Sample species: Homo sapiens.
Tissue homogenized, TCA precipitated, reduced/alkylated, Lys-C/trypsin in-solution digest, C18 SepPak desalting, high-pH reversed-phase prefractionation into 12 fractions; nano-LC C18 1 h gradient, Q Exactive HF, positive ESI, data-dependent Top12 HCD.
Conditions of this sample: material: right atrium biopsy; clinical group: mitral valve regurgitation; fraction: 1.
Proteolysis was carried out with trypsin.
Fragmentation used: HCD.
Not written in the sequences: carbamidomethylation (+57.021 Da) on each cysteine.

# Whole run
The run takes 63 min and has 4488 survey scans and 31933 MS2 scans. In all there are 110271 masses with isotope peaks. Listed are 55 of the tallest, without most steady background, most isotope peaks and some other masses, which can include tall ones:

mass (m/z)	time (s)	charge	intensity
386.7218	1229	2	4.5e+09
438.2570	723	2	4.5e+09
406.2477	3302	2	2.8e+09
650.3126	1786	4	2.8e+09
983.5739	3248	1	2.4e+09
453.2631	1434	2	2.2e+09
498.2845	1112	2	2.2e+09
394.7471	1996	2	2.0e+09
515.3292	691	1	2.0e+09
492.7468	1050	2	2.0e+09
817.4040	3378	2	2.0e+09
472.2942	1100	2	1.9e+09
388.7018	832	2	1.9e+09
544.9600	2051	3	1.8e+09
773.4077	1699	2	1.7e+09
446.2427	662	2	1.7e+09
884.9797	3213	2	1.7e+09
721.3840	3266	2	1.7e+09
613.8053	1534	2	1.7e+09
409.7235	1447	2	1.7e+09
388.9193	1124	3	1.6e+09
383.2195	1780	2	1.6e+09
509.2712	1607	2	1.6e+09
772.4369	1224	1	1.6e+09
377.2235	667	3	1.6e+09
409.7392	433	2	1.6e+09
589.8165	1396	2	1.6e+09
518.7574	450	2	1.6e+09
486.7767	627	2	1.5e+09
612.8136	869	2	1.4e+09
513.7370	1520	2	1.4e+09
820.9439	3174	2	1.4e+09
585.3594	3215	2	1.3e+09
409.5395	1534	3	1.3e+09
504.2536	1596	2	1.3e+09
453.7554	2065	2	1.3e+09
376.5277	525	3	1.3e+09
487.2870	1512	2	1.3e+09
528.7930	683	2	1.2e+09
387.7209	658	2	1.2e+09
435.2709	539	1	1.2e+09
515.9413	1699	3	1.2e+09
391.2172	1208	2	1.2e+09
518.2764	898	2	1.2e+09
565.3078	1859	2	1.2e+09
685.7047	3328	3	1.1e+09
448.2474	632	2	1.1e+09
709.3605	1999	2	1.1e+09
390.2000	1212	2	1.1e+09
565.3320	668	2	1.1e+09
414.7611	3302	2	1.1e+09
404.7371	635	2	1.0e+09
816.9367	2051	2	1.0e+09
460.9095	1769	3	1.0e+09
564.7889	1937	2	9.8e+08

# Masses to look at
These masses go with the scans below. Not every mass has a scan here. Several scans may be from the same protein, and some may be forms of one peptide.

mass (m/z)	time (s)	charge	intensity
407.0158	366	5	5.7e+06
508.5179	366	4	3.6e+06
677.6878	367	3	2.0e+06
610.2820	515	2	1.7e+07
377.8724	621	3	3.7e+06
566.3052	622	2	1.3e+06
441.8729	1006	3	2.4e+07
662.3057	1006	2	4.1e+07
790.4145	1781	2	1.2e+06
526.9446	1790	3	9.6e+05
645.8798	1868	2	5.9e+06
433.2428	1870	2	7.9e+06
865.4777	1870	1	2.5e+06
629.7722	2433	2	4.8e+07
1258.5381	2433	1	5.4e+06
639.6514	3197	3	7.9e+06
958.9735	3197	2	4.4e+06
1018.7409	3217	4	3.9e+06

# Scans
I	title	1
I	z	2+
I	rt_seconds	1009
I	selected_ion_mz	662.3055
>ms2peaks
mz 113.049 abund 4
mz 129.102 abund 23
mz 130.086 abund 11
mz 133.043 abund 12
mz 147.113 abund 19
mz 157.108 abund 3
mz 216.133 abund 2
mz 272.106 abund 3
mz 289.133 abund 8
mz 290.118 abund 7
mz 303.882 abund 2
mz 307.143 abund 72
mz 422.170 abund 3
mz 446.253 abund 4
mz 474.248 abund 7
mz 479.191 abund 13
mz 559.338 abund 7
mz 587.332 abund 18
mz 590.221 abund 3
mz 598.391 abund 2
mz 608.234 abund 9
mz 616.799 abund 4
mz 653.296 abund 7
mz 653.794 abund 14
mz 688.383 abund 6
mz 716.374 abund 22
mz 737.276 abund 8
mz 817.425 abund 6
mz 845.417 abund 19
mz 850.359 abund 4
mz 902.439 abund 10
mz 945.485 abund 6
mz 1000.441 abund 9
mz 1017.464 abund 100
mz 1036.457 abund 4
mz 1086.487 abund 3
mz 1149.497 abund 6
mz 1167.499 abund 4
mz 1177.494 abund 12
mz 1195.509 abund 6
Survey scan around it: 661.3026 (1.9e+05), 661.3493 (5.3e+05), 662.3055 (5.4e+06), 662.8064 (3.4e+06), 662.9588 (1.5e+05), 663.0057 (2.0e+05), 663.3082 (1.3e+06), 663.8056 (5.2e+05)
Fragment ions: 129.102 -> y1-H2O; 130.086 -> y1-NH3; 133.043 -> imm C(cam); 147.113 -> y1; 289.133 -> y2-H2O; 290.118 -> y2-NH3; 307.143 -> y2; 422.170 -> y3; 446.253 -> a4; 474.248 -> b4; 479.191 -> y4; 559.338 -> a5; 587.332 -> b5; 590.221 -> y5-H2O; 608.234 -> y5; 653.296 -> precursor-H2O²⁺; 653.794 -> precursor-NH3²⁺; 688.383 -> a6; 716.374 -> b6; 737.276 -> y6; 817.425 -> a7; 845.417 -> b7; 850.359 -> y7; 902.439 -> b8; 1000.441 -> b9-NH3; 1017.464 -> b9; 1036.457 -> y9; 1149.497 -> y10-H2O; 1167.499 -> y10; 1177.494 -> b10
Possible peptides: {"RMSVIEEGDCK": "confident"}
Source protein: Glycogen phosphorylase, brain form (PYGB, P11216)

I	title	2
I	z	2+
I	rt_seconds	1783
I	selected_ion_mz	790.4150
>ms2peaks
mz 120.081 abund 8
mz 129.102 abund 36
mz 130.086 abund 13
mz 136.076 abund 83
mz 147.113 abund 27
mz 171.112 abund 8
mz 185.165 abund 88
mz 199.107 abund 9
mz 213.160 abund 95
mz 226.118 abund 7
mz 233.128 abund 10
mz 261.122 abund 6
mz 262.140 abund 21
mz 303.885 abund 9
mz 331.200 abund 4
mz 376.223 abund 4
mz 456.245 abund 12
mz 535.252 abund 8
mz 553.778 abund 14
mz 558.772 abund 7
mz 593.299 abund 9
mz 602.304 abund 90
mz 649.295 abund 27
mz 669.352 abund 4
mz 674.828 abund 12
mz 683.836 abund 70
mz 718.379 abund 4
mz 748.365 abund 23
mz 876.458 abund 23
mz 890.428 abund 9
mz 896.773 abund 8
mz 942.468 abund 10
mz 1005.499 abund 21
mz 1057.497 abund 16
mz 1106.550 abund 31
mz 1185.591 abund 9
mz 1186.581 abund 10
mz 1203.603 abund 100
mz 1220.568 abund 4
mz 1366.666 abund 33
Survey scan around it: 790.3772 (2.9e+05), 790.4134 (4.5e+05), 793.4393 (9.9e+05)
Fragment ions: 129.102 -> y1-H2O; 130.086 -> y1-NH3; 136.076 -> imm Y; 147.113 -> y1; 171.112 -> internal PT-CO; 185.165 -> a2; 199.107 -> internal PT; 213.160 -> b2; 233.128 -> internal YP-CO; 261.122 -> internal YP; 262.140 -> y2; 376.223 -> b3; 456.245 -> internal PTEK; 535.252 -> y4; 553.778 -> y9²⁺; 593.299 -> y10-H2O²⁺; 602.304 -> y10²⁺; 649.295 -> y5; 669.352 -> internal PTEKVN; 674.828 -> y11-H2O²⁺; 683.836 -> y11²⁺; 748.365 -> y6; 876.458 -> y7; 1005.499 -> y8; 1106.550 -> y9; 1185.591 -> y10-H2O; 1186.581 -> b10-H2O; 1203.603 -> y10; 1366.666 -> y11
Possible peptides: {"IVYPTEKVNCLDK via the M+1 peak": "confident"}
Source protein: LIM and SH3 domain protein 1 (LASP1, Q14847)

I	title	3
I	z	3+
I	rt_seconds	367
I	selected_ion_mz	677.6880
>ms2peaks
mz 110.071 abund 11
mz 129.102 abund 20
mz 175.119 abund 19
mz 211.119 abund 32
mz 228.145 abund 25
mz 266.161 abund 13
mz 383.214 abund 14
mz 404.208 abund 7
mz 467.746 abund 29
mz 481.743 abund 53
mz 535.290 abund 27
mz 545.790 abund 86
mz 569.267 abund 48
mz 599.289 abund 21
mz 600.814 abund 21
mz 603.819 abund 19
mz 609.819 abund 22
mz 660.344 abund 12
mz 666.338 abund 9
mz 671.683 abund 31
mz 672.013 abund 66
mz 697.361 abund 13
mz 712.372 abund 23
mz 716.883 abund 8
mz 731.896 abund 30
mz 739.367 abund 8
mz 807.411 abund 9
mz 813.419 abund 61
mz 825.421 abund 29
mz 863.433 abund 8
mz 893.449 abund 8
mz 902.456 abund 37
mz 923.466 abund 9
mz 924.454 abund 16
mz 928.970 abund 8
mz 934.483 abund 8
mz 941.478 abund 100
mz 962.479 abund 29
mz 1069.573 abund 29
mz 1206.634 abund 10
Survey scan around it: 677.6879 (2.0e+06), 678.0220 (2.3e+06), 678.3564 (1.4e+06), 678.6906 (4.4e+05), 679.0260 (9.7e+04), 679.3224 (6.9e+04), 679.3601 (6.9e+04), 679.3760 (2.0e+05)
Fragment ions: 110.071 -> imm H; 175.119 -> y1; 211.119 -> b2-NH3; 228.145 -> b2; 266.161 -> internal HK; 383.214 -> y3; 404.208 -> b7-H2O²⁺; 481.743 -> b8²⁺; 535.290 -> y9²⁺; 545.790 -> b9²⁺; 569.267 -> b5; 599.289 -> y5; 600.814 -> b10-H2O²⁺; 603.819 -> y10²⁺; 609.819 -> b10²⁺; 660.344 -> b11²⁺; 671.683 -> precursor-H2O³⁺; 672.013 -> precursor-NH3³⁺; 697.361 -> b6; 712.372 -> y6; 716.883 -> b12²⁺; 731.896 -> y12²⁺; 807.411 -> b7-H2O; 813.419 -> y7; 825.421 -> b7; 893.449 -> b15²⁺; 902.456 -> y15²⁺; 923.466 -> y8-H2O; 924.454 -> y8-NH3; 928.970 -> b16²⁺; 934.483 -> a8; 941.478 -> y8; 962.479 -> b8; 1069.573 -> y9; 1206.634 -> y10
Possible peptides: {"ARPEN(+0.98)KQHKQTLSEHAR": "fairly confident"}
Source protein: Atypical kinase COQ8A, mitochondrial (COQ8A, Q8NI60)

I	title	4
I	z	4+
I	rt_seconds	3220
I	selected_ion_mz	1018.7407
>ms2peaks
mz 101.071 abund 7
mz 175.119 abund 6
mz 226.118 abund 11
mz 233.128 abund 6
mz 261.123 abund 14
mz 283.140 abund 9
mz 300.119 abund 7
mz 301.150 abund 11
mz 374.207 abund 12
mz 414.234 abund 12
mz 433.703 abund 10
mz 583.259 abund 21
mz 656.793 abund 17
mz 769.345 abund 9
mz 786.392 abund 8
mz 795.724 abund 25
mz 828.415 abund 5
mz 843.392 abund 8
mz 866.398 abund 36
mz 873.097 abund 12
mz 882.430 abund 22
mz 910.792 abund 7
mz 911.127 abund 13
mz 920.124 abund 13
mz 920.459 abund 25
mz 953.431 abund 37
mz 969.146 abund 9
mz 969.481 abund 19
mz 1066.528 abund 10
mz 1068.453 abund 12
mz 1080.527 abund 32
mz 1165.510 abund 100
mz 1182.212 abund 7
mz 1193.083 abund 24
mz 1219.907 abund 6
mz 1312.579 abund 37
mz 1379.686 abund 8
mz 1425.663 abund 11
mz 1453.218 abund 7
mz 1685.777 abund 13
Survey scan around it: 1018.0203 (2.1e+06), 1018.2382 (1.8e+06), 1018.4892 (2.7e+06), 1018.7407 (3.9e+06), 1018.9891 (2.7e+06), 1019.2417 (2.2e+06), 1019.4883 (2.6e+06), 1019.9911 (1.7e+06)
Fragment ions: 101.071 -> imm Q; 175.119 -> y1; 226.118 -> internal PQ; 233.128 -> internal PY-CO; 261.123 -> internal PY; 283.140 -> b3-H2O; 300.119 -> internal PDS; 301.150 -> b3; 374.207 -> internal PYI; 414.234 -> b4; 433.703 -> y8²⁺; 583.259 -> y11²⁺; 656.793 -> y12²⁺; 769.345 -> y7; 795.724 -> b19³⁺; 843.392 -> y15²⁺; 866.398 -> y8; 882.430 -> b21³⁺; 920.124 -> b22³⁺; 920.459 -> b22³⁺ 13C; 953.431 -> y9; 969.146 -> b23³⁺; 969.481 -> b23³⁺ 13C; 1068.453 -> y10; 1080.527 -> b17²⁺; 1165.510 -> y11; 1193.083 -> b19²⁺; 1312.579 -> y12; 1379.686 -> b22²⁺; 1425.663 -> y13; 1453.218 -> b23²⁺; 1685.777 -> y15
Possible peptides: {"ATQLLKEAEEEFWYRQHPQPYIFPDSPGGTSYER via the M+2 peak": "fairly confident"}
Source protein: NADH dehydrogenase [ubiquinone] 1 beta subcomplex subunit 9 (NDUFB9, Q9Y6M9)

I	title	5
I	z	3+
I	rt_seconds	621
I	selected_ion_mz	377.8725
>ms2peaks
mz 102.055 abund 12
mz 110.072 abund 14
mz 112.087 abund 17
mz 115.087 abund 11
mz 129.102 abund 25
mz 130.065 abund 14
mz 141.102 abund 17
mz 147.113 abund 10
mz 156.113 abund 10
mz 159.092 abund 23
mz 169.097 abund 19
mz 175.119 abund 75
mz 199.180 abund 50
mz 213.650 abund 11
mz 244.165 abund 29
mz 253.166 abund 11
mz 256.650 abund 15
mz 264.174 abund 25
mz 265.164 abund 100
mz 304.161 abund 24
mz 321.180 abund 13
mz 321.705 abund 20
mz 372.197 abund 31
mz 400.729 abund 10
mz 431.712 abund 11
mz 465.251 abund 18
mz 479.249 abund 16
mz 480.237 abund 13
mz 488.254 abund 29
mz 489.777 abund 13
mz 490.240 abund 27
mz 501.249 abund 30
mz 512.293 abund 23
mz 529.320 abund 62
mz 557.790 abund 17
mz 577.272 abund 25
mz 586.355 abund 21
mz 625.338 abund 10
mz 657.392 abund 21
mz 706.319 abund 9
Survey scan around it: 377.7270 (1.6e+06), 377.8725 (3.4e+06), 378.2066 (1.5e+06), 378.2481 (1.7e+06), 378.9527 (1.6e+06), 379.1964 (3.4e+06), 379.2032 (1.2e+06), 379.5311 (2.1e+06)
Fragment ions: 102.055 -> imm E; 112.087 -> imm R-NH3; 159.092 -> imm W; 175.119 -> y1; 213.650 -> b3²⁺; 253.166 -> b2-NH3; 304.161 -> y2; 372.197 -> precursor-NH3³⁺; 431.712 -> y6²⁺; 479.249 -> b7²⁺; 490.240 -> y3; 501.249 -> y7-NH3²⁺; 577.272 -> y4; 625.338 -> b5-NH3; 706.319 -> y5
Possible peptides: {"LRRESWER": "confident"}
Source protein: NADH dehydrogenase [ubiquinone] 1 beta subcomplex subunit 9 (NDUFB9, Q9Y6M9)

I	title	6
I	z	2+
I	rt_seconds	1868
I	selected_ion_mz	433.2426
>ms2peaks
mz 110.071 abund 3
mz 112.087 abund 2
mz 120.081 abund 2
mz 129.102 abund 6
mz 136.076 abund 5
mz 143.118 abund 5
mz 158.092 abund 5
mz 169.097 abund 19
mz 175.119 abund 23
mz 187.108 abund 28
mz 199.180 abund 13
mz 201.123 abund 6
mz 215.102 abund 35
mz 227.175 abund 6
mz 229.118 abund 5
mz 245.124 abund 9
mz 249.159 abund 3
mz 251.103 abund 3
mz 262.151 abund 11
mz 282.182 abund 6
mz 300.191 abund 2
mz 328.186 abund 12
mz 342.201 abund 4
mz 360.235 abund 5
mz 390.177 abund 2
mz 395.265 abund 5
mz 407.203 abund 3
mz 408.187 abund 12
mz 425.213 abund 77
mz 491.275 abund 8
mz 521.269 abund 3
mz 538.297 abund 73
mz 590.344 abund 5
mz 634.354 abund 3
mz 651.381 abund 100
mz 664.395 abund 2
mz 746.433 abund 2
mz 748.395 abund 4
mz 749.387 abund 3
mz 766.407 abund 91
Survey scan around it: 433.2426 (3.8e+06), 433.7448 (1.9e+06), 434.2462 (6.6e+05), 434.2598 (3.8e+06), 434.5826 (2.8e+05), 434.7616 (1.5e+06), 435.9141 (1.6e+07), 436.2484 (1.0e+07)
Fragment ions: 112.087 -> imm R-NH3; 136.076 -> imm Y; 158.092 -> y1-NH3; 175.119 -> y1; 187.108 -> a2; 199.180 -> internal LL-CO; 201.123 -> internal N(+0.98)L-CO; 215.102 -> b2; 227.175 -> internal LL; 229.118 -> internal N(+0.98)L; 245.124 -> y2-NH3; 251.103 -> internal YS; 262.151 -> y2; 300.191 -> a3; 328.186 -> b3; 342.201 -> internal N(+0.98)LL; 407.203 -> y3-H2O; 408.187 -> y3-NH3; 425.213 -> y3; 521.269 -> y4-NH3; 538.297 -> y4; 634.354 -> y5-NH3; 651.381 -> y5; 748.395 -> y6-H2O; 749.387 -> y6-NH3; 766.407 -> y6
Possible peptides: {"VN(+0.98)LLYSR": "confident"}
Source protein: Delta(3,5)-Delta(2,4)-dienoyl-CoA isomerase, mitochondrial (ECH1, Q13011)

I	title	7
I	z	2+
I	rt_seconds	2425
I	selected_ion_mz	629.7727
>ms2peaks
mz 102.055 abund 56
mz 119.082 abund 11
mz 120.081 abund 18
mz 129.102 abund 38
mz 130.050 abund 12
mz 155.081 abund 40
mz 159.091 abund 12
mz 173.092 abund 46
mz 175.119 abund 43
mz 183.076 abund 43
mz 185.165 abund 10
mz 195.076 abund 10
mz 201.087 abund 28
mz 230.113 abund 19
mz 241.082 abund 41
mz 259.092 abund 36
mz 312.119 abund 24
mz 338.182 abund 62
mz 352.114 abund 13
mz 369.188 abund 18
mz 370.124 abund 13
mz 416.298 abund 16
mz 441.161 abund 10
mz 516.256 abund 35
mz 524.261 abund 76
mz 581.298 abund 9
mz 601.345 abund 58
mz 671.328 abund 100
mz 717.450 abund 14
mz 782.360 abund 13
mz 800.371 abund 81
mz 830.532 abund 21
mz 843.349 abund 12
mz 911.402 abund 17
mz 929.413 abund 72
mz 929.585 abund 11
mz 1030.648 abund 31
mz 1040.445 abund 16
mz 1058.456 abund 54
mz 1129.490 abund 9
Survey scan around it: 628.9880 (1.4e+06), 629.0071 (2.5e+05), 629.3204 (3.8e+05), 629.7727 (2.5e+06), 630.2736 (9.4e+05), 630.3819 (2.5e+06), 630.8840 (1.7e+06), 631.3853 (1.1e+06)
Fragment ions: 102.055 -> a1; 120.081 -> imm F; 159.091 -> imm W; 173.092 -> a2; 175.119 -> y1; 183.076 -> b2-H2O; 201.087 -> b2; 241.082 -> internal EE-H2O; 259.092 -> internal EE; 312.119 -> b3-H2O; 338.182 -> y2; 441.161 -> b4-H2O; 524.261 -> y3; 671.328 -> y4; 782.360 -> y5-H2O; 800.371 -> y5; 911.402 -> y6-H2O; 929.413 -> y6; 1040.445 -> y7-H2O; 1058.456 -> y7; 1129.490 -> y8
Possible peptides: {"EAEEEFWYR": "confident"}
Source protein: NADH dehydrogenase [ubiquinone] 1 beta subcomplex subunit 9 (NDUFB9, Q9Y6M9)

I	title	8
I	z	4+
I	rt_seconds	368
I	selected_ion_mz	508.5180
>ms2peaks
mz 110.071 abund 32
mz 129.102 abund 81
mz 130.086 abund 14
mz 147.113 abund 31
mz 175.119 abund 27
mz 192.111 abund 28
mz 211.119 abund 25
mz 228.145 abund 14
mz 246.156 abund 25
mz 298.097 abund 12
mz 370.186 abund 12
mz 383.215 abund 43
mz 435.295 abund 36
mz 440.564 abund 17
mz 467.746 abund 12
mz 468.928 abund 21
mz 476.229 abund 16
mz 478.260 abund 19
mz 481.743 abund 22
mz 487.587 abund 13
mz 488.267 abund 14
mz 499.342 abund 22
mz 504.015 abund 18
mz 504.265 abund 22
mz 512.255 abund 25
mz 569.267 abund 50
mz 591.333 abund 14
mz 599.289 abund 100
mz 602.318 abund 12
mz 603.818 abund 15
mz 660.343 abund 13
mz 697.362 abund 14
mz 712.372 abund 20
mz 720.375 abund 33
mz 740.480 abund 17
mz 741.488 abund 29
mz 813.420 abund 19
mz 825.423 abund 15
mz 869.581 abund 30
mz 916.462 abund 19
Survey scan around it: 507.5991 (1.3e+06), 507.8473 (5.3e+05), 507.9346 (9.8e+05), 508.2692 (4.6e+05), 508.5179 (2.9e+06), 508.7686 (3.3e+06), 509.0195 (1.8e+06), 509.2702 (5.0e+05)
Same neutral mass as scan 3, at another charge and at about the same time. Recurring here: that scan's b8²⁺, b11²⁺, y1, y3, y5, y6, y7 and y10²⁺.
Fragment ions: 110.071 -> imm H; 175.119 -> y1; 192.111 -> y3²⁺; 211.119 -> b2-NH3; 228.145 -> b2; 246.156 -> y2; 383.215 -> y3; 440.564 -> b11³⁺; 478.260 -> b12³⁺; 481.743 -> b8²⁺; 488.267 -> y12³⁺; 504.015 -> precursor-H2O⁴⁺; 504.265 -> precursor-NH3⁴⁺; 512.255 -> y4; 569.267 -> b5; 599.289 -> y5; 603.818 -> y10²⁺; 660.343 -> b11²⁺; 697.362 -> b6; 712.372 -> y6; 813.420 -> y7; 825.423 -> b7
Possible peptides: {"ARPEN(+0.98)KQHKQTLSEHAR": "fairly confident"}
Source protein: Atypical kinase COQ8A, mitochondrial (COQ8A, Q8NI60)

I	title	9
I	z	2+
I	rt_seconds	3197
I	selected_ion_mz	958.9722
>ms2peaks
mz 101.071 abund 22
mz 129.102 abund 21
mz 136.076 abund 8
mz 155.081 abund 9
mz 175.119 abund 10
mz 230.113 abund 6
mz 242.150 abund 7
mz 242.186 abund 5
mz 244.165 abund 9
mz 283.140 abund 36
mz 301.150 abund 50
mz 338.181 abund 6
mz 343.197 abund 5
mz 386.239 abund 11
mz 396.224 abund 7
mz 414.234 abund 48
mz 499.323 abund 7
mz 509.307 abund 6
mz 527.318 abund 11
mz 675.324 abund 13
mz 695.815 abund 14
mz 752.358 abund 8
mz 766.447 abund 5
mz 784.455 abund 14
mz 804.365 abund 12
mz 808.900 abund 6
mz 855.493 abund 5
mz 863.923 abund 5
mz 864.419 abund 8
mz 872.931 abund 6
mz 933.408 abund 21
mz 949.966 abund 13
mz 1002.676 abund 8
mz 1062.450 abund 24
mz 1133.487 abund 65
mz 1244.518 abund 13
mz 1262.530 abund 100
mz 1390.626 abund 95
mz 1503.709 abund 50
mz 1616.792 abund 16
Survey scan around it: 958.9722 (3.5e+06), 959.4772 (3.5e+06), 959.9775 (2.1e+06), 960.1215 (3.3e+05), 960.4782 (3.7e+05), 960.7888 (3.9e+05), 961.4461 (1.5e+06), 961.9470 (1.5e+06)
Fragment ions: 101.071 -> imm Q; 136.076 -> imm Y; 155.081 -> b2-H2O; 175.119 -> y1; 230.113 -> internal TQ; 242.150 -> internal QL; 242.186 -> internal LK; 283.140 -> b3-H2O; 301.150 -> b3; 338.181 -> y2; 343.197 -> internal TQL; 386.239 -> a4; 396.224 -> b4-H2O; 414.234 -> b4; 499.323 -> a5; 509.307 -> b5-H2O; 527.318 -> b5; 675.324 -> y4; 695.815 -> y10²⁺; 752.358 -> y11²⁺; 766.447 -> b7-H2O; 784.455 -> b7; 804.365 -> y5; 808.900 -> y12²⁺; 855.493 -> b8; 863.923 -> y13-H2O²⁺; 864.419 -> y13-NH3²⁺; 872.931 -> y13²⁺; 933.408 -> y6; 949.966 -> precursor-H2O²⁺; 1062.450 -> y7; 1133.487 -> y8; 1244.518 -> y9-H2O; 1262.530 -> y9; 1390.626 -> y10; 1503.709 -> y11; 1616.792 -> y12
Possible peptides: {"ATQLLKEAEEEFW(+3.99)YR": "fairly confident"}
Source protein: NADH dehydrogenase [ubiquinone] 1 beta subcomplex subunit 9 (NDUFB9, Q9Y6M9)

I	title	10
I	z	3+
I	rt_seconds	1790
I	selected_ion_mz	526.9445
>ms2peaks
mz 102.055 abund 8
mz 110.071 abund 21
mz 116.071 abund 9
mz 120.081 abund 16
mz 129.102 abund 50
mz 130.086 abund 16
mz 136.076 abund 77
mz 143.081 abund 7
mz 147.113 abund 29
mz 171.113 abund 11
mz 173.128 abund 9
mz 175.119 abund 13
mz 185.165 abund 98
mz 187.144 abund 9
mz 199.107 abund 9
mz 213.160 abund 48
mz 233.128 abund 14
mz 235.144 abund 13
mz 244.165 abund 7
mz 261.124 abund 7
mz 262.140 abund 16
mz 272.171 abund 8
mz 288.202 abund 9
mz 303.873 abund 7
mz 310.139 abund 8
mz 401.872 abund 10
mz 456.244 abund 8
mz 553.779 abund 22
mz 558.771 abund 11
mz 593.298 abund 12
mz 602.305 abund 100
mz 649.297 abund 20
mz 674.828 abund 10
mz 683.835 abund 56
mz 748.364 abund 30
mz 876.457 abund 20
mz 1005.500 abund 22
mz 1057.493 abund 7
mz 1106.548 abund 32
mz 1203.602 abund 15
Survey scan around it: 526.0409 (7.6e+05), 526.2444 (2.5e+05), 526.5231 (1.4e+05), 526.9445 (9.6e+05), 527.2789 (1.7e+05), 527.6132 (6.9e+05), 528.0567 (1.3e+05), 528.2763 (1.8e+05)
Fragment ions: 102.055 -> imm E; 129.102 -> y1-H2O; 130.086 -> y1-NH3; 136.076 -> imm Y; 147.113 -> y1; 171.113 -> internal PT-CO; 185.165 -> a2; 199.107 -> internal PT; 213.160 -> b2; 233.128 -> internal YP-CO; 261.124 -> internal YP; 262.140 -> y2; 401.872 -> y10³⁺; 456.244 -> internal PTEK; 553.779 -> y9²⁺; 593.298 -> y10-H2O²⁺; 602.305 -> y10²⁺; 649.297 -> y5; 674.828 -> y11-H2O²⁺; 683.835 -> y11²⁺; 748.364 -> y6; 876.457 -> y7; 1005.500 -> y8; 1106.548 -> y9; 1203.602 -> y10
Possible peptides: {"IVYPTEKVNCLDK": "confident"}
Source protein: LIM and SH3 domain protein 1 (LASP1, Q14847)

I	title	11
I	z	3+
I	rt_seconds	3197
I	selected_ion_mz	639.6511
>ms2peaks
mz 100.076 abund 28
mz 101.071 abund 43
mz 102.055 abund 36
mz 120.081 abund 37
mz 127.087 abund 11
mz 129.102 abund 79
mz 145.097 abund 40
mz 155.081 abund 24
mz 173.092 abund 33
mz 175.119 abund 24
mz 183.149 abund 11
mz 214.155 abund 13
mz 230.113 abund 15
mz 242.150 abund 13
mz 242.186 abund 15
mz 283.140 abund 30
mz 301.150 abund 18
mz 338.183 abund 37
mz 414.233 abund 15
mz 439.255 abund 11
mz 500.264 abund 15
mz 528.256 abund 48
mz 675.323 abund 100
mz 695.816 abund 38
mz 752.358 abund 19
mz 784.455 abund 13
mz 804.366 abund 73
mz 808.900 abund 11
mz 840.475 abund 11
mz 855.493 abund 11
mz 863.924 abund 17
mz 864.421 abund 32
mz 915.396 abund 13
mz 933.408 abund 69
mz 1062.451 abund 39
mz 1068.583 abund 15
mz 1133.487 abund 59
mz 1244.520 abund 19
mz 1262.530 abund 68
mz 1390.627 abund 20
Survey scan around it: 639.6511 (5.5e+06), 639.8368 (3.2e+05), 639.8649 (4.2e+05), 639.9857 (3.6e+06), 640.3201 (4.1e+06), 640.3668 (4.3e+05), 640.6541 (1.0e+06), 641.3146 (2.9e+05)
Same neutral mass as scan 9, in a different charge state and at about the same time. Recurring here: scan 9's y6, y7, y8, y9, y10, y10²⁺, y11²⁺ and y12²⁺.
Fragment ions: 101.071 -> imm Q; 102.055 -> imm E; 120.081 -> imm F; 145.097 -> a2; 155.081 -> b2-H2O; 173.092 -> b2; 175.119 -> y1; 214.155 -> internal QL-CO; 230.113 -> internal TQ; 242.150 -> internal QL; 242.186 -> internal LK; 283.140 -> b3-H2O; 301.150 -> b3; 338.183 -> y2; 414.233 -> b4; 528.256 -> y3; 675.323 -> y4; 695.816 -> y10²⁺; 752.358 -> y11²⁺; 784.455 -> b7; 804.366 -> y5; 808.900 -> y12²⁺; 855.493 -> b8; 863.924 -> y13-H2O²⁺; 864.421 -> y13-NH3²⁺; 915.396 -> y6-H2O; 933.408 -> y6; 1062.451 -> y7; 1133.487 -> y8; 1244.520 -> y9-H2O; 1262.530 -> y9; 1390.627 -> y10
Possible peptides: {"ATQLLKEAEEEFW(+3.99)YR": "fairly confident"}
Source protein: NADH dehydrogenase [ubiquinone] 1 beta subcomplex subunit 9 (NDUFB9, Q9Y6M9)

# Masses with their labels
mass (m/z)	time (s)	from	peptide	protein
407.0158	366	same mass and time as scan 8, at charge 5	ARPEN(+0.98)KQHKQTLSEHAR	COQ8A
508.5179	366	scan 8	ARPEN(+0.98)KQHKQTLSEHAR	COQ8A
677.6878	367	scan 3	ARPEN(+0.98)KQHKQTLSEHAR	COQ8A
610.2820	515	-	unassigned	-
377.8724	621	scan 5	LRRESWER	NDUFB9
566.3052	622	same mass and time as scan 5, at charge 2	LRRESWER	NDUFB9
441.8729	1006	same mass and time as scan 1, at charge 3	RMSVIEEGDCK	PYGB
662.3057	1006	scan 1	RMSVIEEGDCK	PYGB
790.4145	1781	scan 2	IVYPTEKVNCLDK via the M+1 peak	LASP1
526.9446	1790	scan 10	IVYPTEKVNCLDK	LASP1
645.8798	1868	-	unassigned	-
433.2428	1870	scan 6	VN(+0.98)LLYSR	ECH1
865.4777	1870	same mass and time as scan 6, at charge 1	VN(+0.98)LLYSR	ECH1
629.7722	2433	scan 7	EAEEEFWYR	NDUFB9
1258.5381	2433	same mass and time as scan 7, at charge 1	EAEEEFWYR	NDUFB9
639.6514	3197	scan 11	ATQLLKEAEEEFW(+3.99)YR	NDUFB9
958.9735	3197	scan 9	ATQLLKEAEEEFW(+3.99)YR	NDUFB9
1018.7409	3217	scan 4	ATQLLKEAEEEFWYRQHPQPYIFPDSPGGTSYER via the M+2 peak	NDUFB9

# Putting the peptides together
- Scans 4, 5, 7, 9 and 11: 4 peptides of NADH dehydrogenase [ubiquinone] 1 beta subcomplex subunit 9 (NDUFB9, Q9Y6M9). These scans cover residues 60-93 and 128-135 of its 179 residues.